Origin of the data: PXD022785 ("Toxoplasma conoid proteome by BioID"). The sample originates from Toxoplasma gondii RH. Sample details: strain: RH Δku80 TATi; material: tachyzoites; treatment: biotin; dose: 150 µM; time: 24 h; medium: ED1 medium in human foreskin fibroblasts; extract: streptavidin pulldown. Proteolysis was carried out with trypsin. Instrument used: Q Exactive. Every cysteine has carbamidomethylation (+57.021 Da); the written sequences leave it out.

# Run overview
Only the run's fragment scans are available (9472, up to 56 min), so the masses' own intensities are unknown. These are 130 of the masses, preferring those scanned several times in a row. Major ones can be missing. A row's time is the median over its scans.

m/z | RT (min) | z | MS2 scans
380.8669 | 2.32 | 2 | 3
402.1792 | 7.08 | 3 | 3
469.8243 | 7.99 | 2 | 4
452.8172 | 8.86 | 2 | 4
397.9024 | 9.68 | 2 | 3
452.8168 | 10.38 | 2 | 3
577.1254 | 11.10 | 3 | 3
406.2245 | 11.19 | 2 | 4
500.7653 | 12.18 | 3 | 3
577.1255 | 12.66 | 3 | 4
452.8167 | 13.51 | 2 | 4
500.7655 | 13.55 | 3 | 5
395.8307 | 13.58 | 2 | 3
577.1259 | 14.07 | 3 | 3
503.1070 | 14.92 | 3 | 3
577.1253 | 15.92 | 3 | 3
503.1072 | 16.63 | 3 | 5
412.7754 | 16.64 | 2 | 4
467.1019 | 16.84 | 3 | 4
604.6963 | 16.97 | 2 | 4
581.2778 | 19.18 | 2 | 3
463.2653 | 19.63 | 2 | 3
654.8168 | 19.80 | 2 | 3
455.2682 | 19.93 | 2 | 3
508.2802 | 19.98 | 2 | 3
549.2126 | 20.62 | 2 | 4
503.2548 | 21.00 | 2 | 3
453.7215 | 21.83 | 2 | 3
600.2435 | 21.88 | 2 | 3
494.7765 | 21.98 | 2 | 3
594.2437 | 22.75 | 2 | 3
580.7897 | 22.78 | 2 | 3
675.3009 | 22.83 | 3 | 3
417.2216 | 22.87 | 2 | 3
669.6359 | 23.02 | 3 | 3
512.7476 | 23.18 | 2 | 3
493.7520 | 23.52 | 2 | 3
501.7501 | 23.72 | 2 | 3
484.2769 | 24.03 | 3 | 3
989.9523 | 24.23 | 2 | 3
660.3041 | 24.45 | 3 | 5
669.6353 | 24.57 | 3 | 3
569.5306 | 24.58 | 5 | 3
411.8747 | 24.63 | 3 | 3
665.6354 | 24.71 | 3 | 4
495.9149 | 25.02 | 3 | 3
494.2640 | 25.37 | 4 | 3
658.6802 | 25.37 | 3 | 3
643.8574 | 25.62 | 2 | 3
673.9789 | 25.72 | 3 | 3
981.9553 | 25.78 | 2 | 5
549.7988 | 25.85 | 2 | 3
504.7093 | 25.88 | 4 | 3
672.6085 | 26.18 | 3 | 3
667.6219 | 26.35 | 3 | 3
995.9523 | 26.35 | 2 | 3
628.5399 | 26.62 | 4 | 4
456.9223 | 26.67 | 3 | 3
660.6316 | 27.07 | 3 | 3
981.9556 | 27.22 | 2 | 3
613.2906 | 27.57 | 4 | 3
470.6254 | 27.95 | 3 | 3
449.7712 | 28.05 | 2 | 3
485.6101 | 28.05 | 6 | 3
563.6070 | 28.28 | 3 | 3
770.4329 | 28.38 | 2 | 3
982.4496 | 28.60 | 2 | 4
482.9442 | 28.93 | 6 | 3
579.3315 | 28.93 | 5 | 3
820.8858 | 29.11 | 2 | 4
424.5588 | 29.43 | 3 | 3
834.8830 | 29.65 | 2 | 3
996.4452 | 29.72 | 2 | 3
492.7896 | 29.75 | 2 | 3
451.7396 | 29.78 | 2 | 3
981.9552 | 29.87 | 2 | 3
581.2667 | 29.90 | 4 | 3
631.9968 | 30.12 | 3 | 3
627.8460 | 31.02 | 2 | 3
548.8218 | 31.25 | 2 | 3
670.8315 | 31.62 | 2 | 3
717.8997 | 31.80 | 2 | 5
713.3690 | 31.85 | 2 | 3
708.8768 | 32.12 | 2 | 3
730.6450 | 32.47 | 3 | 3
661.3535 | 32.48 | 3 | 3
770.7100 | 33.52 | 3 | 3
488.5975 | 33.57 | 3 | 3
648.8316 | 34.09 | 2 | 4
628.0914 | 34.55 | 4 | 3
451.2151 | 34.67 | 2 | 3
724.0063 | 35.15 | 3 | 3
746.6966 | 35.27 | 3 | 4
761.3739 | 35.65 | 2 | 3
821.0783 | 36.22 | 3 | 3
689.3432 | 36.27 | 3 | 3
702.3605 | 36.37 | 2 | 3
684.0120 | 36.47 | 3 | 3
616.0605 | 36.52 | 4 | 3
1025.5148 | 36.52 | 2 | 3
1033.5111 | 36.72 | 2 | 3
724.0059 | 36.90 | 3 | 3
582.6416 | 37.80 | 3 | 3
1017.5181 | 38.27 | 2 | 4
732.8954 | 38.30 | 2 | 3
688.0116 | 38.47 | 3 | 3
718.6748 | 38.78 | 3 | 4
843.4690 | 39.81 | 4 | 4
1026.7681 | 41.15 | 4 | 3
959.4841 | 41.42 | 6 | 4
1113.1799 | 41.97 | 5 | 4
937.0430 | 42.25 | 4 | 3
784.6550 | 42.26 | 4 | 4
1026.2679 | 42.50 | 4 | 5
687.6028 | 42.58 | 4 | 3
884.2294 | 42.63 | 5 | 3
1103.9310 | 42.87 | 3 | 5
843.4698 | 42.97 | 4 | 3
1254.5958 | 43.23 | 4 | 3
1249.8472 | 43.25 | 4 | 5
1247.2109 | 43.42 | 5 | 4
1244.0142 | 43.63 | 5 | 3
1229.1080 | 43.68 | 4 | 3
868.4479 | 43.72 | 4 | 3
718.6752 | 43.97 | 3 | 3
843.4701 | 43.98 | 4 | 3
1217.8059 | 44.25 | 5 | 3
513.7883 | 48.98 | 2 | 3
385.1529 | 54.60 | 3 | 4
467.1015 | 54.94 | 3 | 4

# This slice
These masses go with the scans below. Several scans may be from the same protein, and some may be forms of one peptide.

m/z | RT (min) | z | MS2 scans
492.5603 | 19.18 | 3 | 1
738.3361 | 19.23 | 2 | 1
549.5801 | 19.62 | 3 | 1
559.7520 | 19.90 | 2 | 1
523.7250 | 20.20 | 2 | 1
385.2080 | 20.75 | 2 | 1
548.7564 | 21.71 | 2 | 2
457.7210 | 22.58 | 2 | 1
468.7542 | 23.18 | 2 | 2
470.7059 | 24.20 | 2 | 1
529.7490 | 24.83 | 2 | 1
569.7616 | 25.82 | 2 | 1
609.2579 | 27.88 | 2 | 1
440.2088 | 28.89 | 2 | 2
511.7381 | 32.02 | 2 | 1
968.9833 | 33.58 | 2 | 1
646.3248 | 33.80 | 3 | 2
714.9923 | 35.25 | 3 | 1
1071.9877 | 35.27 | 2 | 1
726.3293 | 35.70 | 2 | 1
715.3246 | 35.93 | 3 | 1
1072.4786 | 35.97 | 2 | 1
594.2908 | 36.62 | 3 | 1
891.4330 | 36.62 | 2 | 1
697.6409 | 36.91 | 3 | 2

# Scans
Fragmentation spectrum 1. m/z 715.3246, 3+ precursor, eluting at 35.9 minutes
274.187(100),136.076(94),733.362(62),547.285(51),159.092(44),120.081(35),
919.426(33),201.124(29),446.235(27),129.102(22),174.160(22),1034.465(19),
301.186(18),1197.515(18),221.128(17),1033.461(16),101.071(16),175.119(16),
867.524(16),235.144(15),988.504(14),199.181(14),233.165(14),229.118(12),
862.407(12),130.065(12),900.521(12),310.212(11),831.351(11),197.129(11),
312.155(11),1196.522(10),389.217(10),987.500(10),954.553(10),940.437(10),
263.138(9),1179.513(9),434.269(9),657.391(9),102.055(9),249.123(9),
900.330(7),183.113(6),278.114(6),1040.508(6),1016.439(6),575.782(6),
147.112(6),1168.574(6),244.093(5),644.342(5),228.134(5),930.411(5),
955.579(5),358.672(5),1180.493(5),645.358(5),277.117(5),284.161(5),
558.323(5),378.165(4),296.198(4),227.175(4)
Annotated peaks: 102.055: a(1)+; 120.081: Imm-F; 136.076: Imm-Y; 159.092: Imm-W; 175.119: y(1)+; 201.124: a(2)+; 221.128: internal TF-CO; 228.134: internal GAV; 229.118: b(2)+; 235.144: internal VY-CO; 244.093: internal N[Deamidated]GA; 249.123: internal TF; 263.138: internal VY; 274.187: y(2)+; 277.117: internal FE; 278.114: internal YN; 312.155: b(3)-H2O+; 358.672: y(6)-NH3++; 378.165: internal TFE; 389.217: y(3)+; 446.235: y(4)+; 547.285: y(5)+; 733.362: y(6)+; 831.351: b(8)-H2O+; 862.407: y(7)+; 919.426: y(8)+; 930.411: b(9)-H2O+; 1016.439: y(9)-NH3+; 1033.461: y(9)+; 1034.465: y(9)+ 13C; 1179.513: y(10)-NH3+; 1196.522: y(10)+
Best hit: EVTFEN[Deamidated]GAVYNGEWTGDVR
How sure: 0.75
Lower-ranked matches: EVTFENGAVYN[Deamidated]GEWTGDVR [0.15]
Protein: MORN repeat protein, putative (BN1205_006190, B6KGM6)

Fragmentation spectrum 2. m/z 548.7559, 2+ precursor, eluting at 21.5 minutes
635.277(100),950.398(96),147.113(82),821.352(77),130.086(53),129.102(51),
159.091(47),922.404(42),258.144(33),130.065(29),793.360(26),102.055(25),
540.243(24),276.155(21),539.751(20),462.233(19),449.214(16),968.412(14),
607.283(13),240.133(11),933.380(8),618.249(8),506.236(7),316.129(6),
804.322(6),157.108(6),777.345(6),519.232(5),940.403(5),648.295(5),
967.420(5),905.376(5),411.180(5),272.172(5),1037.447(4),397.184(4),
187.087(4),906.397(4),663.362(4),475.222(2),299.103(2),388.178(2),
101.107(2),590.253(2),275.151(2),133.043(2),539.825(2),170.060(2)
Annotated peaks: 101.107: Imm-K; 102.055: Imm-E; 129.102: y(1)-H2O+; 130.086: y(1)-NH3+; 147.113: y(1)+; 159.091: Imm-W; 258.144: y(2)-H2O+; 276.155: y(2)+; 316.129: internal EW; 411.180: b(6)++; 449.214: b(3)+; 462.233: y(3)+; 506.236: b(4)+; 539.751: prec-H2O++; 540.243: prec-NH3++; 607.283: a(5)+; 618.249: b(5)-NH3+; 635.277: b(5)+; 648.295: y(5)+; 777.345: y(6)+; 793.360: a(6)+; 804.322: b(6)-NH3+; 821.352: b(6)+; 922.404: y(7)-H2O+; 933.380: b(7)-NH3+; 940.403: y(7)+; 950.398: b(7)+
Best hit: RYEGEWEK
How sure: 0.99
Protein: MORN repeat protein, putative (BN1205_006190, B6KGM6)

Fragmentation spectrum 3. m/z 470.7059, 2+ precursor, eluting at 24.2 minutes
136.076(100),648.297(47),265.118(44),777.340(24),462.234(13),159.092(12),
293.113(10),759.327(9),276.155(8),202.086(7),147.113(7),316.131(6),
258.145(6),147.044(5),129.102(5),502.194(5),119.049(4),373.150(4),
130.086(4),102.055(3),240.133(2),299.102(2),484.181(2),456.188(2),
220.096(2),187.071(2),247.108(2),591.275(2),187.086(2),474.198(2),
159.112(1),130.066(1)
Relative to scan 2, this peptide measures about 156.10 Da lighter. The peaks in common include scan 2's y(1)+, y(2)+, y(3)+, y(5)+ and y(6)+. Moved by the same mass: that scan's b(3)+ to 293.113 (b(2)+ here).
Annotated peaks: 102.055: Imm-E; 129.102: y(1)-H2O+; 130.086: y(1)-NH3+; 136.076: Imm-Y; 147.113: y(1)+; 159.092: Imm-W; 187.071: internal EG; 258.145: y(2)-H2O+; 265.118: a(2)+; 276.155: y(2)+; 293.113: b(2)+; 316.131: internal EW; 373.150: internal GEW; 462.234: y(3)+; 502.194: internal EGEW; 591.275: y(4)+; 648.297: y(5)+; 759.327: y(6)-H2O+; 777.340: y(6)+
Best hit: YEGEWEK
How sure: 0.99
Protein: MORN repeat protein, putative (BN1205_006190, B6KGM6)

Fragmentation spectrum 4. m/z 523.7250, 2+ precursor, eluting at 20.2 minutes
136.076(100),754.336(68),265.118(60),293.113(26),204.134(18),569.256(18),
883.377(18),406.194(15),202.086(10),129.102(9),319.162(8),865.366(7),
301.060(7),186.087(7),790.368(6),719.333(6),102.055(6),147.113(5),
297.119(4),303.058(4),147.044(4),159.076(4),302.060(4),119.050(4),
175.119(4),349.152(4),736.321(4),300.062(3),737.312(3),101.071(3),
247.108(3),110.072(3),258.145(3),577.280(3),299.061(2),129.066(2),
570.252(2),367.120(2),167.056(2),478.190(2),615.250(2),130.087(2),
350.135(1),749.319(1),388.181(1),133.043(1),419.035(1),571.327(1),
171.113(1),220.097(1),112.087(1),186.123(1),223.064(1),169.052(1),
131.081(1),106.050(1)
Annotated peaks: 101.071: Imm-Q; 102.055: Imm-E; 129.102: y(1)-H2O+; 130.087: y(1)-NH3+; 136.076: Imm-Y; 147.113: y(1)+; 186.087: internal GQ; 186.123: y(2)-H2O+; 204.134: y(2)+; 265.118: a(2)+; 293.113: b(2)+; 319.162: y(3)+; 349.152: internal GQY; 350.135: b(3)+; 388.181: y(4)-H2O+; 406.194: y(4)+; 478.190: b(4)+; 569.256: y(5)+; 736.321: y(7)-H2O+; 737.312: y(7)-NH3+; 754.336: y(7)+; 865.366: y(8)-H2O+; 883.377: y(8)+
Best hit: YEGQYSN[Deamidated]GK
How sure: 0.99
Protein: MORN repeat protein, putative (BN1205_006190, B6KGM6)

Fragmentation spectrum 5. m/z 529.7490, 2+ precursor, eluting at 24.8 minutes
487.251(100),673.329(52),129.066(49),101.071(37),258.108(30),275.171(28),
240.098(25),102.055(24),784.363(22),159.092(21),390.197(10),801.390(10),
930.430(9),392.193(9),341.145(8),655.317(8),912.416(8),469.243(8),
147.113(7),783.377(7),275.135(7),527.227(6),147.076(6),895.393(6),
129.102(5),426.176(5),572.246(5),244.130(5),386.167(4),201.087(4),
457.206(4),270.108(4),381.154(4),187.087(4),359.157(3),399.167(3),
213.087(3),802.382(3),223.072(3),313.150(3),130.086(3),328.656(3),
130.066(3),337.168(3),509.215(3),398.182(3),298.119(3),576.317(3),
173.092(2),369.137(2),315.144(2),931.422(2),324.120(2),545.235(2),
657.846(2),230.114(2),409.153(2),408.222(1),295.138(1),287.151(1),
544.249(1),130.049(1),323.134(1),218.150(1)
Annotated peaks: 101.071: a(2)+; 102.055: Imm-E; 129.066: b(2)+; 129.102: y(1)-H2O+; 130.086: y(1)-NH3+; 147.113: y(1)+; 159.092: Imm-W; 173.092: internal AE-CO; 201.087: internal AE; 213.087: internal PD; 218.150: y(2)+; 230.114: a(3)+; 240.098: b(3)-H2O+; 244.130: y(5)++; 258.108: b(3)+; 270.108: internal PDG; 275.171: y(3)+; 287.151: internal QW-CO; 315.144: internal QW; 328.656: y(6)-NH3++; 337.168: y(6)++; 341.145: internal PDGA; 369.137: b(4)-NH3+; 386.167: b(4)+; 390.197: y(4)+; 392.193: y(7)-H2O++; 399.167: internal WPD; 457.206: y(8)-NH3++; 469.243: y(5)-H2O+; 487.251: y(5)+; 527.227: internal QWPD; 544.249: a(5)+; 572.246: b(5)+; 655.317: y(6)-H2O+; 673.329: y(6)+; 783.377: y(7)-H2O+; 784.363: y(7)-NH3+; 801.390: y(7)+; 912.416: y(8)-H2O+; 930.430: y(8)+
Best hit: GAEQWPDGAK
How sure: 0.99
Protein: MORN repeat protein, putative (BN1205_006190, B6KGM6)

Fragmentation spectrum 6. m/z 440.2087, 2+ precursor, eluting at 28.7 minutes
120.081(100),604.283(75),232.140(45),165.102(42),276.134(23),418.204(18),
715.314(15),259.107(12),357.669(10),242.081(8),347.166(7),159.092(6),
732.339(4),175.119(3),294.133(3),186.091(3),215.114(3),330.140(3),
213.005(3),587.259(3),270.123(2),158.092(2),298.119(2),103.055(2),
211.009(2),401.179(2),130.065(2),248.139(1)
Annotated peaks: 120.081: Imm-F; 158.092: y(1)-NH3+; 159.092: Imm-W; 175.119: y(1)+; 215.114: y(2)-NH3+; 232.140: y(2)+; 248.139: a(2)+; 259.107: b(2)-NH3+; 276.134: b(2)+; 294.133: y(5)-NH3++; 330.140: y(3)-NH3+; 347.166: y(3)+; 357.669: y(6)-H2O++; 401.179: y(4)-NH3+; 418.204: y(4)+; 587.259: y(5)-NH3+; 604.283: y(5)+; 715.314: y(6)-NH3+; 732.339: y(6)+
Best hit: FQWADGR
How sure: 0.99
Protein: MORN repeat protein, putative (BN1205_006190, B6KGM6)

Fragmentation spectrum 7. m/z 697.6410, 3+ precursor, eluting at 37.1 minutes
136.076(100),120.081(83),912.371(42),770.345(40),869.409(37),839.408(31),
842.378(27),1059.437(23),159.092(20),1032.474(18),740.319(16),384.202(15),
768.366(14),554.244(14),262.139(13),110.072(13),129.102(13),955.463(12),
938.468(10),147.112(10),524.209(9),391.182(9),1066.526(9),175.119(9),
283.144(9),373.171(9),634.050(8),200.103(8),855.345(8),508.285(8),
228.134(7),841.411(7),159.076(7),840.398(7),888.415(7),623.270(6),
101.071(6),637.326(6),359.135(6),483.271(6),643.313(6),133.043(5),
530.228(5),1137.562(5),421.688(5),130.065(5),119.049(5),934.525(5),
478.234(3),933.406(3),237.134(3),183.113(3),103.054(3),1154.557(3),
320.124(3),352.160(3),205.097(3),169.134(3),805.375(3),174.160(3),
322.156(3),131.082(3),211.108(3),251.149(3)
Annotated peaks: 110.072: Imm-H; 120.081: Imm-F; 129.102: y(1)-H2O+; 136.076: Imm-Y; 147.112: y(1)+; 159.092: Imm-W; 205.097: internal FG; 237.134: internal VH; 262.139: y(2)+; 320.124: internal FGD; 352.160: internal HVD; 359.135: internal GDW; 373.171: y(3)-H2O+; 384.202: b(3)+; 391.182: y(3)+; 483.271: b(4)+; 530.228: y(8)++; 554.244: y(4)+; 740.319: y(5)+; 770.345: b(7)+; 855.345: y(6)+; 869.409: b(8)+; 912.371: y(7)+; 1032.474: b(9)+; 1059.437: y(8)+
Best hit: FVHVDGDVYFGDWYEDK
How sure: 0.99
Protein: MORN repeat protein, putative (BN1205_006190, B6KGM6)
Apparently also in the isolation window: LHNYDGAAIAQVAMEYGLR/3 at m/z 698.01, with 175.119: y(1)+; 251.149: b(2)+; 508.285: y(4)+; 637.326: y(5)+; 768.366: y(6)+; 839.408: y(7)+; 842.378: b(8)+; 938.468: y(8)+; 955.463: b(9)+; 1066.526: y(9)+; 1137.562: y(10)+; 1154.557: b(11)+

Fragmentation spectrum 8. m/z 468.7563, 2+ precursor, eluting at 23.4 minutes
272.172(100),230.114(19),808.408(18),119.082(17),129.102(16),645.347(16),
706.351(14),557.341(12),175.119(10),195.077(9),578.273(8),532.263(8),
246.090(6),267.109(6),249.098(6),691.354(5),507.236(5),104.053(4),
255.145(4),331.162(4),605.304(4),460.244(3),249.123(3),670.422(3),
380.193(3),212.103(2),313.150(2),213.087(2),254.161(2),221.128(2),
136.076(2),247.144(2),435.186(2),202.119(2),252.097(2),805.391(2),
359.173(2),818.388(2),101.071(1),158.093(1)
Annotated peaks: 136.076: Imm-Y; 158.093: y(1)-NH3+; 175.119: y(1)+; 460.244: prec-NH3++; 532.263: y(4)+; 645.347: y(5)+; 808.408: y(6)+
Best hit: KYIGNWR
How sure: 0.90
Protein: MORN repeat protein, putative (BN1205_006190, B6KGM6)

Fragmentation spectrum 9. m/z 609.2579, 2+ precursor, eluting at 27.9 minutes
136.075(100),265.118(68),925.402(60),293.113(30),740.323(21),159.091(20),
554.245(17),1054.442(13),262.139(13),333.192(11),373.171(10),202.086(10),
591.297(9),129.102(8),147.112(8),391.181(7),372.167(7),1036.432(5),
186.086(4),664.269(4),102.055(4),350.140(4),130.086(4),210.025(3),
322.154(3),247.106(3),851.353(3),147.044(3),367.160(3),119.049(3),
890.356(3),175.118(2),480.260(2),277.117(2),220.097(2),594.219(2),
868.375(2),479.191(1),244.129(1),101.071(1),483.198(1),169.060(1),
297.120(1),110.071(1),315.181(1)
Annotated peaks: 101.071: Imm-Q; 102.055: Imm-E; 129.102: y(1)-H2O+; 130.086: y(1)-NH3+; 136.075: Imm-Y; 147.112: y(1)+; 159.091: Imm-W; 186.086: internal GQ; 244.129: y(2)-H2O+; 262.139: y(2)+; 265.118: a(2)+; 293.113: b(2)+; 372.167: internal GQW; 373.171: y(3)-H2O+; 391.181: y(3)+; 479.191: internal WYE; 554.245: y(4)+; 594.219: internal WYED; 664.269: b(5)+; 740.323: y(5)+; 851.353: y(6)-NH3+; 868.375: y(6)+; 925.402: y(7)+; 1036.432: y(8)-H2O+; 1054.442: y(8)+
Best hit: YEGQWYEDK
How sure: 0.99
Protein: MORN repeat protein, putative (BN1205_006190, B6KGM6)

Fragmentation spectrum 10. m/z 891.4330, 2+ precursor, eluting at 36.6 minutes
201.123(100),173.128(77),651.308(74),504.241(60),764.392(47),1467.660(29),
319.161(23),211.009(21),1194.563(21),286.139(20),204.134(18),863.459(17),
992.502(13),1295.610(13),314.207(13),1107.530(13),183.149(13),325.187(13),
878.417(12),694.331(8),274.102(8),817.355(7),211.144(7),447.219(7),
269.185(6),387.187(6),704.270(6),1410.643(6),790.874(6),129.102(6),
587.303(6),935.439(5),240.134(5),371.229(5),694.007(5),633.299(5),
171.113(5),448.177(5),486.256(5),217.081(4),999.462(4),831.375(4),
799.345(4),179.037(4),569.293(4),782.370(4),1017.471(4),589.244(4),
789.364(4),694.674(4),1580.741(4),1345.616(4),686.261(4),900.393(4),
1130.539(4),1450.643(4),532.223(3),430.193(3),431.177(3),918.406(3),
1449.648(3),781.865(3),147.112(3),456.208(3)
Annotated peaks: 129.102: y(1)-H2O+; 147.112: y(1)+; 171.113: internal IG; 173.128: a(2)+; 201.123: b(2)+; 204.134: y(2)+; 217.081: internal DT; 274.102: internal GDT; 286.139: internal IGD; 314.207: b(3)+; 319.161: y(3)+; 371.229: b(4)+; 387.187: internal IGDT; 430.193: y(4)-NH3+; 431.177: internal SDEV; 447.219: y(4)+; 486.256: b(5)+; 504.241: y(5)+; 569.293: b(6)-H2O+; 587.303: b(6)+; 633.299: y(6)-H2O+; 651.308: y(6)+; 764.392: y(7)+; 781.865: y(15)-H2O++; 782.370: y(15)-H2O++ 13C; 789.364: b(8)+; 790.874: y(15)++; 863.459: y(8)+; 900.393: b(9)-H2O+; 918.406: b(9)+; 992.502: y(9)+; 999.462: b(10)-H2O+; 1017.471: b(10)+; 1107.530: y(10)+; 1194.563: y(11)+; 1295.610: y(12)+; 1410.643: y(13)+; 1449.648: y(14)-H2O+; 1450.643: y(14)-NH3+; 1467.660: y(14)+; 1580.741: y(15)+
Best hit: SLIGDTSDEVIFGQDGK with an M+1 precursor
How sure: 0.99
Protein: MORN repeat protein, putative (BN1205_006190, B6KGM6)

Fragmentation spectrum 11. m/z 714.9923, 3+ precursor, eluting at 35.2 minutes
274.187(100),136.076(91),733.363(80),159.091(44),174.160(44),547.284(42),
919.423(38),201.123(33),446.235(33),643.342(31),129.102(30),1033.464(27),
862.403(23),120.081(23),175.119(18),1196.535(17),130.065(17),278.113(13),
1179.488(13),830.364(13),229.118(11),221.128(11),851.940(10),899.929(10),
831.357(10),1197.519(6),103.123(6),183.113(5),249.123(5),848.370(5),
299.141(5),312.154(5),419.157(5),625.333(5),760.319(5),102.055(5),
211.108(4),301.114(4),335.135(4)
Annotated peaks: 102.055: a(1)+; 120.081: Imm-F; 136.076: Imm-Y; 159.091: Imm-W; 175.119: y(1)+; 201.123: a(2)+; 211.108: b(2)-H2O+; 221.128: internal TF-CO; 229.118: b(2)+; 249.123: internal TF; 274.187: y(2)+; 278.113: internal YN; 301.114: internal ENG; 312.154: b(3)-H2O+; 335.135: internal YNG; 446.235: y(4)+; 547.284: y(5)+; 733.363: y(6)+; 760.319: b(7)-NH3+; 830.364: b(8)-H2O+; 831.357: b(8)-NH3+; 848.370: b(8)+; 862.403: y(7)+; 919.423: y(8)+; 1033.464: y(9)+; 1179.488: y(10)-NH3+; 1196.535: y(10)+
Best hit: EVTFENGAVYNGEWTGDVR
How sure: 0.99
Protein: MORN repeat protein, putative (BN1205_006190, B6KGM6)

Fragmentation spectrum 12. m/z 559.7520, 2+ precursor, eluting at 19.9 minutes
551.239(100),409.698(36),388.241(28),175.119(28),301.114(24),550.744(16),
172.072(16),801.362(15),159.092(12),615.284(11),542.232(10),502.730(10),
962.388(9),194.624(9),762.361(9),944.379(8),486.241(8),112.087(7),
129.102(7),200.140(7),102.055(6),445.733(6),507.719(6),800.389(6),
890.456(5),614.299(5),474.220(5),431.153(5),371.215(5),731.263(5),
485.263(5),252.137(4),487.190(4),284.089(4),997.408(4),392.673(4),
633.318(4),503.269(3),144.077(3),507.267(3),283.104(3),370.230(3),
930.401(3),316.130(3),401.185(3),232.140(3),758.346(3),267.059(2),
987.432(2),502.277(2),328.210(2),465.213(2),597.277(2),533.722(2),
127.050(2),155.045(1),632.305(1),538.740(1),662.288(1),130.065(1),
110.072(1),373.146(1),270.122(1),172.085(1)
Annotated peaks: 102.055: Imm-E; 112.087: Imm-R-NH3; 144.077: a(2)+; 155.045: b(2)-NH3+; 159.092: Imm-W; 172.072: b(2)+; 175.119: y(1)+; 252.137: y(4)++; 283.104: b(3)-H2O+; 284.089: b(3)-NH3+; 301.114: b(3)+; 316.130: internal EW; 370.230: y(3)-H2O+; 371.215: y(3)-NH3+; 388.241: y(3)+; 401.185: y(6)-NH3++; 409.698: y(6)++; 431.153: internal WED; 465.213: y(7)-H2O++; 474.220: y(7)++; 486.241: y(4)-NH3+; 487.190: b(4)+; 502.730: y(8)++; 503.269: y(4)+; 550.744: prec-H2O++; 551.239: prec-NH3++; 614.299: y(5)-H2O+; 615.284: y(5)-NH3+; 632.305: y(5)+; 731.263: b(6)+; 801.362: y(6)-NH3+; 930.401: y(7)-NH3+; 944.379: b(8)+; 987.432: y(8)-NH3+
Best hit: NGEWEDGRR
How sure: 0.99
Protein: MORN repeat protein, putative (BN1205_006190, B6KGM6)

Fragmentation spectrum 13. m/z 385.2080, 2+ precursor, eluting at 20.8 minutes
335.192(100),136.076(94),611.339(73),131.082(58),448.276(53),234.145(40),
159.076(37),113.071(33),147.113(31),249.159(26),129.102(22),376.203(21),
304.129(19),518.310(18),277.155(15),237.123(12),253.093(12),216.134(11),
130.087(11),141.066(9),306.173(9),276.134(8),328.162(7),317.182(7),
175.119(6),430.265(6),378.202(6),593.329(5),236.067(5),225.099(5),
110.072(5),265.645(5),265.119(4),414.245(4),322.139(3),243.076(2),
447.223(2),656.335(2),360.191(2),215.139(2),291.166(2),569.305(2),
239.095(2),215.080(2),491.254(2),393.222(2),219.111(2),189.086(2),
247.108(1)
Annotated peaks: 129.102: y(1)-H2O+; 130.087: y(1)-NH3+; 131.082: a(2)+; 136.076: Imm-Y; 141.066: b(2)-H2O+; 147.113: y(1)+; 159.076: b(2)+; 189.086: internal TS; 215.139: internal IT; 216.134: y(2)-H2O+; 234.145: y(2)+; 237.123: internal TY-CO; 247.108: internal TY-H2O; 249.159: internal YI-CO; 265.119: internal TY; 277.155: internal YI; 304.129: b(3)-H2O+; 306.173: y(5)++; 317.182: y(3)-H2O+; 322.139: b(3)+; 335.192: y(3)+; 360.191: internal TYI-H2O; 376.203: prec-H2O++; 378.202: internal TYI; 430.265: y(4)-H2O+; 448.276: y(4)+; 593.329: y(5)-H2O+; 611.339: y(5)+
Best hit: GTYITSK
How sure: 0.99
Protein: MORN repeat protein, putative (BN1205_006190, B6KGM6)

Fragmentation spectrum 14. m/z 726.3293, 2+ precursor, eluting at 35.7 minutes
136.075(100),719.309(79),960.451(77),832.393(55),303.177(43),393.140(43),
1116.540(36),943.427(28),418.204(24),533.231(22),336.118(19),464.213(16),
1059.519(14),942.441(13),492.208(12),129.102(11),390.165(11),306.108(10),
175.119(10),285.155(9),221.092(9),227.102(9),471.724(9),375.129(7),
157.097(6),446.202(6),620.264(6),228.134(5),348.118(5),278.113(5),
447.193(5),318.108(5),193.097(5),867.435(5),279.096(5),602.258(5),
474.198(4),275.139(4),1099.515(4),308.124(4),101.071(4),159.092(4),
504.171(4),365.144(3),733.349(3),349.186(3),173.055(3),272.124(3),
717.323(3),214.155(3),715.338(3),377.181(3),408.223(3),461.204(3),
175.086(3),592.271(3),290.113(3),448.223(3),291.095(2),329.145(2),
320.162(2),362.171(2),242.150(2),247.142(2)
Annotated peaks: 101.071: Imm-Q; 129.102: internal GV-CO; 136.075: Imm-Y; 157.097: internal GV; 159.092: Imm-W; 173.055: b(2)+; 175.119: y(1)+; 193.097: internal GY-CO; 214.155: internal QI-CO; 221.092: internal GY; 228.134: internal VQ; 242.150: internal QI; 278.113: internal GYG; 285.155: internal GVQ; 303.177: y(3)+; 308.124: a(3)+; 318.108: b(3)-H2O+; 320.162: internal YGV; 336.118: b(3)+; 365.144: a(4)+; 375.129: b(4)-H2O+; 377.181: internal GYGV; 393.140: b(4)+; 418.204: y(4)+; 464.213: a(5)+; 471.724: y(8)-H2O++; 474.198: b(5)-H2O+; 492.208: b(5)+; 533.231: y(5)+; 592.271: a(6)+; 602.258: b(6)-H2O+; 620.264: b(6)+; 715.338: b(7)-H2O+; 717.323: prec-H2O++; 719.309: y(6)+; 733.349: b(7)+; 832.393: y(7)+; 942.441: y(8)-H2O+; 943.427: y(8)-NH3+; 960.451: y(8)+; 1059.519: y(9)+; 1099.515: y(10)-NH3+; 1116.540: y(10)+
Best hit: DGYGVQIWDDGAR
How sure: 0.99
Protein: MORN repeat protein, putative (BN1205_006190, B6KGM6)

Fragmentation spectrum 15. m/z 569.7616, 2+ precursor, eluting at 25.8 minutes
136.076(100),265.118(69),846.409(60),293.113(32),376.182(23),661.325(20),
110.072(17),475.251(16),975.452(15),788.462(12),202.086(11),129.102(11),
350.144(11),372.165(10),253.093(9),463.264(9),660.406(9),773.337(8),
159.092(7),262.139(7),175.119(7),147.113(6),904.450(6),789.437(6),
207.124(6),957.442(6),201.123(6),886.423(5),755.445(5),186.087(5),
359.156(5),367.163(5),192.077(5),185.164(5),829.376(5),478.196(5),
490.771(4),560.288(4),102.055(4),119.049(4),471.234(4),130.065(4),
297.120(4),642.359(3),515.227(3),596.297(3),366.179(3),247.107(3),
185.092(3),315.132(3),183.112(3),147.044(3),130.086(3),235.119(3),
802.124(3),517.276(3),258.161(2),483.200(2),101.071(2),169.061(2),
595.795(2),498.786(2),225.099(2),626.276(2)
Annotated peaks: 101.071: Imm-Q; 102.055: Imm-E; 129.102: y(1)-H2O+; 130.086: y(1)-NH3+; 136.076: Imm-Y; 147.113: y(1)+; 159.092: Imm-W; 186.087: internal GQ; 262.139: y(2)+; 265.118: a(2)+; 293.113: b(2)+; 297.120: internal EGQ-H2O; 315.132: internal EGQ; 359.156: y(3)-NH3+; 372.165: internal GQW; 376.182: y(3)+; 471.234: internal GQWV; 475.251: y(4)+; 478.196: b(4)+; 515.227: internal WVND; 661.325: y(5)+; 829.376: y(7)-NH3+; 846.409: y(7)+; 957.442: y(8)-H2O+; 975.452: y(8)+
Best hit: YEGQWVNDK
How sure: 0.99
Protein: MORN repeat protein, putative (BN1205_006190, B6KGM6)

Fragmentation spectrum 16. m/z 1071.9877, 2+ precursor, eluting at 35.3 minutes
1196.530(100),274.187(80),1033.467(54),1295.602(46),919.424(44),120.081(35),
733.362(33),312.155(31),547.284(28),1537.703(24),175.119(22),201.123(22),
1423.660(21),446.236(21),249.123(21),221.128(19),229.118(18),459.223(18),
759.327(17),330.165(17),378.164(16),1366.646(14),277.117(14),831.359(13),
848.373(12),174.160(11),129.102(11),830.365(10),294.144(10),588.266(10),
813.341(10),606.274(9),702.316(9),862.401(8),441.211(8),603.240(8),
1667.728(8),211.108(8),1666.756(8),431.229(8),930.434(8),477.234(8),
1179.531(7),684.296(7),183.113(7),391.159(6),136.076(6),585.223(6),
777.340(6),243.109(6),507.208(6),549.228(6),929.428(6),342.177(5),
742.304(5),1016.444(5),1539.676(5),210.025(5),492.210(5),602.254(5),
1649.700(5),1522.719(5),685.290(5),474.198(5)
The same neutral mass as scan 11, at another charge and at about the same time. Shared peaks include scan 11's y(2)+, y(4)+, y(5)+, y(6)+, y(7)+, y(8)+, y(9)+ and y(10)+.
Annotated peaks: 120.081: Imm-F; 136.076: Imm-Y; 175.119: y(1)+; 201.123: a(2)+; 211.108: b(2)-H2O+; 221.128: internal TF-CO; 229.118: b(2)+; 243.109: internal NGA; 249.123: internal TF; 274.187: y(2)+; 277.117: internal FE; 312.155: b(3)-H2O+; 330.165: b(3)+; 342.177: internal NGAV; 378.164: internal TFE; 391.159: internal FEN; 446.236: y(4)+; 459.223: b(4)-H2O+; 474.198: internal GEWT; 477.234: b(4)+; 492.210: internal TFEN; 547.284: y(5)+; 588.266: b(5)-H2O+; 606.274: b(5)+; 733.362: y(6)+; 759.327: b(7)-H2O+; 777.340: b(7)+; 830.365: b(8)-H2O+; 831.359: b(8)-NH3+; 848.373: b(8)+; 862.401: y(7)+; 919.424: y(8)+; 929.428: b(9)-H2O+; 1016.444: y(9)-NH3+; 1033.467: y(9)+; 1196.530: y(10)+; 1295.602: y(11)+; 1366.646: y(12)+; 1423.660: y(13)+; 1537.703: y(14)+; 1666.756: y(15)+
Best hit: EVTFENGAVYNGEWTGDVR
How sure: 0.99
Protein: MORN repeat protein, putative (BN1205_006190, B6KGM6)

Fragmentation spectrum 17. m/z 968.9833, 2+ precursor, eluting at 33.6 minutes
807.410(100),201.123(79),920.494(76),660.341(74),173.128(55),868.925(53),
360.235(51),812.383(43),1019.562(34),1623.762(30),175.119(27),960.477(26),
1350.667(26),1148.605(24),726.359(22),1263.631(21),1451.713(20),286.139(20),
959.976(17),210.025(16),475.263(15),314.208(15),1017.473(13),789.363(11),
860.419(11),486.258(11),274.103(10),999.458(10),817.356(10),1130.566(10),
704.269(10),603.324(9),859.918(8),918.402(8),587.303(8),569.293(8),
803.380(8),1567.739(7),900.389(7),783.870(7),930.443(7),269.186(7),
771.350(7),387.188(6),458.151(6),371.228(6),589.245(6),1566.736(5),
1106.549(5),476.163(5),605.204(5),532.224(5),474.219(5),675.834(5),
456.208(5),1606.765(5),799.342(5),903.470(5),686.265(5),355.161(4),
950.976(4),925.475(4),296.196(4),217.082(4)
Annotated peaks: 173.128: a(2)+; 175.119: y(1)+; 201.123: b(2)+; 217.082: internal DT; 274.103: internal GDT; 286.139: internal IGD; 296.196: b(3)-H2O+; 314.208: b(3)+; 360.235: y(3)+; 371.228: b(4)+; 387.188: internal IGDT; 475.263: y(4)+; 486.258: b(5)+; 569.293: b(6)-H2O+; 587.303: b(6)+; 603.324: y(5)+; 660.341: y(6)+; 675.834: y(12)++; 726.359: y(13)++; 771.350: b(8)-H2O+; 783.870: y(14)++; 789.363: b(8)+; 803.380: y(15)-H2O++; 807.410: y(7)+; 812.383: y(15)++; 859.918: y(16)-H2O++; 860.419: y(16)-NH3++; 868.925: y(16)++; 900.389: b(9)-H2O+; 903.470: y(8)-NH3+; 918.402: b(9)+; 920.494: y(8)+; 925.475: y(17)++; 959.976: prec-H2O++; 960.477: prec-NH3++; 999.458: b(10)-H2O+; 1017.473: b(10)+; 1019.562: y(9)+; 1130.566: b(11)+; 1148.605: y(10)+; 1263.631: y(11)+; 1350.667: y(12)+; 1451.713: y(13)+; 1566.736: y(14)+; 1567.739: y(14)+ 13C; 1623.762: y(15)+
Best hit: SLIGDTSDEVIFGQDGKR
How sure: 0.99
Protein: MORN repeat protein, putative (BN1205_006190, B6KGM6)

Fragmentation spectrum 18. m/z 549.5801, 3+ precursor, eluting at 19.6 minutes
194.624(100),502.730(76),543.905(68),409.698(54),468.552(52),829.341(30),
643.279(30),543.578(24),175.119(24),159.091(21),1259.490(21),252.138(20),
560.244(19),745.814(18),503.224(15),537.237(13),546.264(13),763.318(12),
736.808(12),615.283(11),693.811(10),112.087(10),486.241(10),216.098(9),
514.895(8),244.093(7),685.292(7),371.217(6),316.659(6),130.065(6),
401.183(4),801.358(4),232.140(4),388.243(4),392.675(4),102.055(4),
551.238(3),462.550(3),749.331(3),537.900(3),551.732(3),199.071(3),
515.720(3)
Relative to scan 12, this peptide measures about 528.23 Da heavier. The peaks in common include that scan's y(1)+, y(3)+, y(4)++, y(6)++ and y(8)++. Shifted by that mass: scan 12's b(3)+ to 829.341 (b(7)+ here), b(6)+ to 1259.490 (b(10)+ here).
Annotated peaks: 102.055: Imm-E; 112.087: Imm-R-NH3; 159.091: Imm-W; 175.119: y(1)+; 194.624: y(3)++; 216.098: a(2)+; 244.093: b(2)+; 252.138: y(4)++; 316.659: y(5)++; 371.217: y(3)-NH3+; 388.243: y(3)+; 401.183: y(6)-NH3++; 409.698: y(6)++; 468.552: y(11)+++; 486.241: y(4)-NH3+; 502.730: y(8)++; 543.578: prec-H2O+++; 543.905: prec-NH3+++; 551.238: y(9)-H2O++; 551.732: y(9)-NH3++; 560.244: y(9)++; 615.283: y(5)-NH3+; 643.279: b(5)+; 693.811: y(11)-NH3++; 736.808: b(12)++; 801.358: y(6)-NH3+; 829.341: b(7)+; 1259.490: b(10)+
Best hit: NEQRN[Deamidated]GEWEDGRR
How sure: 0.99
Protein: MORN repeat protein, putative (BN1205_006190, B6KGM6)

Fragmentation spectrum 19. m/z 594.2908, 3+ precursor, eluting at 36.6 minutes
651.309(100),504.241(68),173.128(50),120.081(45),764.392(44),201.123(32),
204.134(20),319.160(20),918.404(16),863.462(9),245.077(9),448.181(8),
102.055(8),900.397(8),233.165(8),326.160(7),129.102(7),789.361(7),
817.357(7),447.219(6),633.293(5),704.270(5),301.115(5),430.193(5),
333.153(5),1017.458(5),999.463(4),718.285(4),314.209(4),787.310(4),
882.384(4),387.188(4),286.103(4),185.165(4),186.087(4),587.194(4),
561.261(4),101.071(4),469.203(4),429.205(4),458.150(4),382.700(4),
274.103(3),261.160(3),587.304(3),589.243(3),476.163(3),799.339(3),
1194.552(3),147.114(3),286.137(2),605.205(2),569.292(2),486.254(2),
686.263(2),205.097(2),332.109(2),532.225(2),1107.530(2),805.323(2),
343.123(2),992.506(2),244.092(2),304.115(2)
Relative to scan 17, this peptide measures about 156.10 Da lighter. The peaks in common include scan 17's b(2)+, b(3)+, b(5)+, b(6)+, b(8)+ and b(9)+. Moved by the same mass: that scan's y(3)+ to 204.134 (y(2)+ here), y(4)+ to 319.160 (y(3)+ here), y(5)+ to 447.219 (y(4)+ here), y(6)+ to 504.241 (y(5)+ here), y(7)+ to 651.309 (y(6)+ here).
Annotated peaks: 101.071: Imm-Q; 102.055: Imm-E; 120.081: Imm-F; 129.102: y(1)-H2O+; 147.114: y(1)+; 173.128: a(2)+; 186.087: internal GQ; 201.123: b(2)+; 204.134: y(2)+; 205.097: internal FG; 233.165: internal IF-CO; 244.092: internal QD; 245.077: internal DE; 261.160: internal IF; 274.103: internal GDT; 286.103: internal DTS-H2O; 301.115: internal GQD; 304.115: internal DTS; 314.209: b(3)+; 319.160: y(3)+; 326.160: y(6)++; 332.109: internal SDE; 333.153: internal FGQ; 382.700: y(7)++; 387.188: internal IGDT; 429.205: y(4)-H2O+; 430.193: y(4)-NH3+; 447.219: y(4)+; 448.181: internal FGQD; 486.254: b(5)+; 504.241: y(5)+; 569.292: b(6)-H2O+; 587.304: b(6)+; 633.293: y(6)-H2O+; 651.309: y(6)+; 764.392: y(7)+; 789.361: b(8)+; 863.462: y(8)+; 900.397: b(9)-H2O+; 918.404: b(9)+; 992.506: y(9)+; 999.463: b(10)-H2O+; 1107.530: y(10)+; 1194.552: y(11)+
Best hit: SLIGDTSDEVIFGQDGK
How sure: 0.99
Protein: MORN repeat protein, putative (BN1205_006190, B6KGM6)

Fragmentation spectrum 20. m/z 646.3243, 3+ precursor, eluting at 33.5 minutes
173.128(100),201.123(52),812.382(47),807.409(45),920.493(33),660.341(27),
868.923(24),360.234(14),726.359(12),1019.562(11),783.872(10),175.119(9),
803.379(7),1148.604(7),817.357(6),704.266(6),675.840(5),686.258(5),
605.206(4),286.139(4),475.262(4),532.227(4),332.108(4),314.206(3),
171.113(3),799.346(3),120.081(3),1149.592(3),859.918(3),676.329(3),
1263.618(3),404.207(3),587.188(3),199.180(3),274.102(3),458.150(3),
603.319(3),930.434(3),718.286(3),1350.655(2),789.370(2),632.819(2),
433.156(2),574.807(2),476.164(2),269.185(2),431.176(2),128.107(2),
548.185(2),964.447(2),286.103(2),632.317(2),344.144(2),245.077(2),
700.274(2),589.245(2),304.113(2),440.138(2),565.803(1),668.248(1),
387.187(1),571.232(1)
The same neutral mass as scan 17, at another charge and at about the same time. Shared peaks include that scan's y(9)+, y(10)+, y(12)+, y(12)++, y(13)++, y(14)++, y(15)++ and y(16)++.
Annotated peaks: 120.081: Imm-F; 171.113: internal IG; 173.128: a(2)+; 175.119: y(1)+; 201.123: b(2)+; 245.077: internal DE; 274.102: internal GDT; 286.103: internal DTS-H2O; 286.139: internal IGD; 304.113: internal DTS; 314.206: b(3)+; 332.108: internal SDE; 344.144: internal DEV; 360.234: y(3)+; 387.187: internal IGDT; 404.207: y(7)++; 431.176: internal SDEV; 433.156: internal TSDE; 475.262: y(4)+; 565.803: y(10)-H2O++; 574.807: y(10)++; 603.319: y(5)+; 632.317: y(11)++; 632.819: y(11)++ 13C; 660.341: y(6)+; 675.840: y(12)++; 726.359: y(13)++; 783.872: y(14)++; 803.379: y(15)-H2O++; 807.409: y(7)+; 812.382: y(15)++; 859.918: y(16)-H2O++; 868.923: y(16)++; 920.493: y(8)+; 1019.562: y(9)+; 1148.604: y(10)+; 1350.655: y(12)+
Best hit: SLIGDTSDEVIFGQDGKR
How sure: 0.99
Protein: MORN repeat protein, putative (BN1205_006190, B6KGM6)

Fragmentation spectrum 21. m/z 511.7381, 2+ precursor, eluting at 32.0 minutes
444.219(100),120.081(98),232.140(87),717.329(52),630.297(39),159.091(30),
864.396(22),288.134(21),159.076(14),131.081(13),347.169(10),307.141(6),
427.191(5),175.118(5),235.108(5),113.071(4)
Annotated peaks: 120.081: Imm-F; 131.081: a(2)+; 159.076: b(2)+; 159.091: Imm-W; 175.118: y(1)+; 232.140: y(2)+; 235.108: internal FS; 288.134: b(3)-H2O+; 307.141: y(5)-NH3++; 347.169: y(3)+; 427.191: y(4)-NH3+; 444.219: y(4)+; 630.297: y(5)+; 717.329: y(6)+; 864.396: y(7)+
Best hit: GTFSWPDGR
How sure: 0.99
Protein: MORN repeat protein, putative (BN1205_006190, B6KGM6)

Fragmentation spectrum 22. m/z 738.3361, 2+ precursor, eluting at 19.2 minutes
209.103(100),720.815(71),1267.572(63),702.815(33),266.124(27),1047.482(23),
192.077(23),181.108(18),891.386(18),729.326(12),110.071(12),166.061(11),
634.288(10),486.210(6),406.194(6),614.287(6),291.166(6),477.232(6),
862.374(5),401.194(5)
Annotated peaks: 110.071: Imm-H; 181.108: a(2)+; 209.103: b(2)+; 266.124: b(3)+; 291.166: y(3)+; 406.194: y(4)+; 477.232: y(5)+; 486.210: b(5)+; 614.287: y(6)+; 634.288: y(12)++; 702.815: y(13)++; 729.326: prec-H2O++; 862.374: b(8)+; 891.386: y(8)+; 1047.482: y(10)+; 1267.572: y(12)+
Best hit: AHGYGVYNHADGSK
How sure: 0.99
Protein: MORN repeat protein, putative (BN1205_006190, B6KGM6)

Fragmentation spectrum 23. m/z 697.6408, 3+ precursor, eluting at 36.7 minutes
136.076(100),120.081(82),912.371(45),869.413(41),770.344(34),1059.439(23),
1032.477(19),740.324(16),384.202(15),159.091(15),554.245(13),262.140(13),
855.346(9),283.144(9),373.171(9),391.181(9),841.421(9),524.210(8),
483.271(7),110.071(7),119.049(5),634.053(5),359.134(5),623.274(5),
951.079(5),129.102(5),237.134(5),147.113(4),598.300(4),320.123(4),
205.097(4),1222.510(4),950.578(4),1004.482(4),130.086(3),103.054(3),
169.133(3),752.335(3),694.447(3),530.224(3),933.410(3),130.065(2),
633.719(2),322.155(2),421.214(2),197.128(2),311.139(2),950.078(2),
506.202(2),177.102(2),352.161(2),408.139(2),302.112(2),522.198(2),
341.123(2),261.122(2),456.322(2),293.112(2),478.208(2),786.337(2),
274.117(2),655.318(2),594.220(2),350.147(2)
The same precursor as scan 7 and at about the same time. Recurring here: that scan's y(2)+, y(3)+, y(4)+, y(5)+, y(6)+, y(7)+, y(8)+ and y(8)++.
Annotated peaks: 110.071: Imm-H; 120.081: Imm-F; 129.102: y(1)-H2O+; 130.086: y(1)-NH3+; 136.076: Imm-Y; 147.113: y(1)+; 159.091: Imm-W; 177.102: internal FG-CO; 205.097: internal FG; 237.134: internal VH; 262.140: y(2)+; 274.117: internal DW-CO; 283.144: internal YF-CO; 293.112: internal YE; 302.112: internal DW; 311.139: internal YF; 320.123: internal FGD; 322.155: internal WY-CO; 350.147: internal WY; 352.161: internal HVD; 359.134: internal GDW; 373.171: y(3)-H2O+; 384.202: b(3)+; 391.181: y(3)+; 408.139: internal YED; 483.271: b(4)+; 506.202: internal FGDW; 522.198: internal GDWY; 530.224: y(8)++; 554.245: y(4)+; 594.220: internal DWYE; 598.300: b(5)+; 655.318: b(6)+; 740.324: y(5)+; 752.335: b(7)-H2O+; 770.344: b(7)+; 841.421: a(8)+; 855.346: y(6)+; 869.413: b(8)+; 912.371: y(7)+; 1004.482: a(9)+; 1032.477: b(9)+; 1059.439: y(8)+; 1222.510: y(9)+
Best hit: FVHVDGDVYFGDWYEDK
How sure: 0.99
Protein: MORN repeat protein, putative (BN1205_006190, B6KGM6)

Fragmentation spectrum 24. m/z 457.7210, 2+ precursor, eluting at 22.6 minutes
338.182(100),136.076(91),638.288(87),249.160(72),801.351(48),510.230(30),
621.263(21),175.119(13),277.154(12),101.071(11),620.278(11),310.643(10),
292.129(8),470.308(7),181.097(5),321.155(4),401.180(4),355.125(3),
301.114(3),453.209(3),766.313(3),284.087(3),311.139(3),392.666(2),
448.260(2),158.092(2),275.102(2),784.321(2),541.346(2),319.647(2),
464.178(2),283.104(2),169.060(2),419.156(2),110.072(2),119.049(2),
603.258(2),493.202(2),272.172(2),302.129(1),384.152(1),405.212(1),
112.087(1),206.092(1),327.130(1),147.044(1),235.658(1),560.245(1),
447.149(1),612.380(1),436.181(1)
Annotated peaks: 101.071: Imm-Q; 112.087: Imm-R-NH3; 136.076: Imm-Y; 158.092: y(1)-NH3+; 175.119: y(1)+; 249.160: a(2)+; 277.154: b(2)+; 292.129: internal YQ; 301.114: internal QGD; 310.643: y(5)-H2O++; 311.139: y(5)-NH3++; 319.647: y(5)++; 321.155: y(2)-NH3+; 338.182: y(2)+; 392.666: y(6)-NH3++; 401.180: y(6)++; 405.212: b(3)+; 436.181: y(3)-NH3+; 453.209: y(3)+; 464.178: internal YQGD; 493.202: y(4)-NH3+; 510.230: y(4)+; 620.278: y(5)-H2O+; 621.263: y(5)-NH3+; 638.288: y(5)+; 784.321: y(6)-NH3+; 801.351: y(6)+
Best hit: IYQGDYR
How sure: 0.99
Protein: MORN repeat protein, putative (BN1205_006190, B6KGM6)

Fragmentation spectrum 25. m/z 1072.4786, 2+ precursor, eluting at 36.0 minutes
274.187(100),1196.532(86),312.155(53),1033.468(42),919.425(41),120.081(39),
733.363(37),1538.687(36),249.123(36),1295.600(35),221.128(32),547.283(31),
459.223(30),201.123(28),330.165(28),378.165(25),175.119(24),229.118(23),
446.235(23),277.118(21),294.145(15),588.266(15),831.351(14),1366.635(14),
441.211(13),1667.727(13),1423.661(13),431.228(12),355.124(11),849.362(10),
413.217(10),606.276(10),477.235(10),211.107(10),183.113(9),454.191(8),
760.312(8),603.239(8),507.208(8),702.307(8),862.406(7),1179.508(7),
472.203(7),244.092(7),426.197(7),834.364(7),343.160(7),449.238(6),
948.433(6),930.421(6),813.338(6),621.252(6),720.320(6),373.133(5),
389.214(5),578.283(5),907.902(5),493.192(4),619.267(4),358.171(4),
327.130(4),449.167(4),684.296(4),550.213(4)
Compared with scan 16, this peptide measures about 0.98 Da heavier. The peaks in common include that scan's y(6)+, y(7)+, y(8)+, y(9)+, y(10)+, y(11)+, y(12)+ and y(13)+. Shifted by that mass: scan 16's b(8)+ to 849.362, y(14)+ to 1538.687, y(15)+ to 1667.727.
Annotated peaks: 120.081: Imm-F; 175.119: y(1)+; 201.123: a(2)+; 211.107: b(2)-H2O+; 221.128: internal TF-CO; 229.118: b(2)+; 244.092: internal N[Deamidated]GA; 249.123: internal TF; 274.187: y(2)+; 277.118: internal FE; 312.155: b(3)-H2O+; 330.165: b(3)+; 343.160: internal N[Deamidated]GAV; 373.133: internal EN[Deamidated]GA; 378.165: internal TFE; 389.214: y(3)+; 446.235: y(4)+; 449.167: internal FEN[Deamidated]G; 449.238: a(4)+; 459.223: b(4)-H2O+; 477.235: b(4)+; 493.192: internal TFEN[Deamidated]; 547.283: y(5)+; 578.283: a(5)+; 588.266: b(5)-H2O+; 606.276: b(5)+; 733.363: y(6)+; 760.312: b(7)-H2O+; 831.351: b(8)-H2O+; 834.364: y(15)++; 849.362: b(8)+; 862.406: y(7)+; 907.902: y(16)++; 919.425: y(8)+; 930.421: b(9)-H2O+; 948.433: b(9)+; 1033.468: y(9)+; 1179.508: y(10)-NH3+; 1196.532: y(10)+; 1295.600: y(11)+; 1366.635: y(12)+; 1423.661: y(13)+; 1538.687: y(14)+; 1667.727: y(15)+
Best hit: EVTFEN[Deamidated]GAVYNGEWTGDVR
How sure: 0.95
Protein: MORN repeat protein, putative (BN1205_006190, B6KGM6)

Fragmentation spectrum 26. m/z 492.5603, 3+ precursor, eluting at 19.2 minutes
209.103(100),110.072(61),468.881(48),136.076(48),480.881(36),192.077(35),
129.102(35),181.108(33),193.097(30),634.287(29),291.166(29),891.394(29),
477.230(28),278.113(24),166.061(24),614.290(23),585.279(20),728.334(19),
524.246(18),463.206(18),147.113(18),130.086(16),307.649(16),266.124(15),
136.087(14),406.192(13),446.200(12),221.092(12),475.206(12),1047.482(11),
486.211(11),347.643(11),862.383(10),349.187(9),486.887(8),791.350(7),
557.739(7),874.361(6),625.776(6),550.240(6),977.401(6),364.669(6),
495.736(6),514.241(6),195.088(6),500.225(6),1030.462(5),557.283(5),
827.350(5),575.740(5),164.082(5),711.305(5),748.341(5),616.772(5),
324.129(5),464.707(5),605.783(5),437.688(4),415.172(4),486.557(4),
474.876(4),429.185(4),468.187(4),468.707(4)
Same neutral mass as scan 22, at another charge and at about the same time. The peaks in common include scan 22's b(8)+, y(3)+, y(4)+, y(5)+, y(6)+, y(8)+, y(10)+ and y(12)++.
Annotated peaks: 110.072: Imm-H; 129.102: y(1)-H2O+; 130.086: y(1)-NH3+; 136.076: Imm-Y; 147.113: y(1)+; 181.108: a(2)+; 193.097: internal GY-CO; 195.088: y(4)-NH3++; 209.103: b(2)+; 221.092: internal GY; 266.124: b(3)+; 278.113: internal YN; 291.166: y(3)+; 307.649: y(6)++; 324.129: internal HAD; 364.669: y(7)++; 406.192: y(4)+; 415.172: internal YNH; 429.185: b(4)+; 437.688: y(8)-NH3++; 446.200: y(8)++; 468.881: y(13)+++; 477.230: y(5)+; 486.211: b(5)+; 486.557: prec-H2O+++; 486.887: prec-NH3+++; 495.736: y(9)++; 500.225: b(9)++; 514.241: internal VYNH; 524.246: y(10)++; 557.283: a(6)+; 585.279: b(6)+; 605.783: y(11)++; 614.290: y(6)+; 625.776: y(12)-NH3++; 634.287: y(12)++; 711.305: y(7)-NH3+; 728.334: y(7)+; 748.341: b(7)+; 862.383: b(8)+; 874.361: y(8)-NH3+; 891.394: y(8)+; 1030.462: y(10)-NH3+; 1047.482: y(10)+
Best hit: AHGYGVYNHADGSK
How sure: 0.99
Protein: MORN repeat protein, putative (BN1205_006190, B6KGM6)

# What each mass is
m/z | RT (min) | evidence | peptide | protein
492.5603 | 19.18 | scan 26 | AHGYGVYNHADGSK | MORN repeat protein, putative (B6KGM6)
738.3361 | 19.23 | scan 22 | AHGYGVYNHADGSK | MORN repeat protein, putative (B6KGM6)
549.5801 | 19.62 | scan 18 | NEQRN[Deamidated]GEWEDGRR | MORN repeat protein, putative (B6KGM6)
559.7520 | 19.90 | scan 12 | NGEWEDGRR | MORN repeat protein, putative (B6KGM6)
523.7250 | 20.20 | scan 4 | YEGQYSN[Deamidated]GK | MORN repeat protein, putative (B6KGM6)
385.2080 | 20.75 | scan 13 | GTYITSK | MORN repeat protein, putative (B6KGM6)
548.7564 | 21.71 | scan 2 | RYEGEWEK | MORN repeat protein, putative (B6KGM6)
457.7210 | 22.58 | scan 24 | IYQGDYR | MORN repeat protein, putative (B6KGM6)
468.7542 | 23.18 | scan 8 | KYIGNWR | MORN repeat protein, putative (B6KGM6)
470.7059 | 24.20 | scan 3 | YEGEWEK | MORN repeat protein, putative (B6KGM6)
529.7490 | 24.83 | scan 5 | GAEQWPDGAK | MORN repeat protein, putative (B6KGM6)
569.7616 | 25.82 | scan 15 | YEGQWVNDK | MORN repeat protein, putative (B6KGM6)
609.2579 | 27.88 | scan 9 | YEGQWYEDK | MORN repeat protein, putative (B6KGM6)
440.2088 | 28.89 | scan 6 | FQWADGR | MORN repeat protein, putative (B6KGM6)
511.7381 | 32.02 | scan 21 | GTFSWPDGR | MORN repeat protein, putative (B6KGM6)
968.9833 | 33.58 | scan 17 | SLIGDTSDEVIFGQDGKR | MORN repeat protein, putative (B6KGM6)
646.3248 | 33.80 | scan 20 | SLIGDTSDEVIFGQDGKR | MORN repeat protein, putative (B6KGM6)
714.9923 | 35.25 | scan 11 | EVTFENGAVYNGEWTGDVR | MORN repeat protein, putative (B6KGM6)
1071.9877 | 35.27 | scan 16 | EVTFENGAVYNGEWTGDVR | MORN repeat protein, putative (B6KGM6)
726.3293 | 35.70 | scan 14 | DGYGVQIWDDGAR | MORN repeat protein, putative (B6KGM6)
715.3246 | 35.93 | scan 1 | EVTFEN[Deamidated]GAVYNGEWTGDVR (uncertain) | MORN repeat protein, putative (B6KGM6)
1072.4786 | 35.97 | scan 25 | EVTFEN[Deamidated]GAVYNGEWTGDVR | MORN repeat protein, putative (B6KGM6)
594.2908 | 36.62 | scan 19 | SLIGDTSDEVIFGQDGK | MORN repeat protein, putative (B6KGM6)
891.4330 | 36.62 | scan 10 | SLIGDTSDEVIFGQDGK with an M+1 precursor | MORN repeat protein, putative (B6KGM6)
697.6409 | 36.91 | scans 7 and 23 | FVHVDGDVYFGDWYEDK | MORN repeat protein, putative (B6KGM6)

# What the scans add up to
- Scans 1, 2, 3, 4, 5, 6, 7, 8, 9, 10, 11, 12, 13, 14, 15, 16, 17, 18, 19, 20, 21, 22, 23, 24, 25 and 26: 19 peptides of MORN repeat protein, putative (BN1205_006190, B6KGM6). These scans cover residues 9-26, 40-80, 87-126, 131-149, 186-193, 202-215, 223-238 and 246-265 of its 273 residues.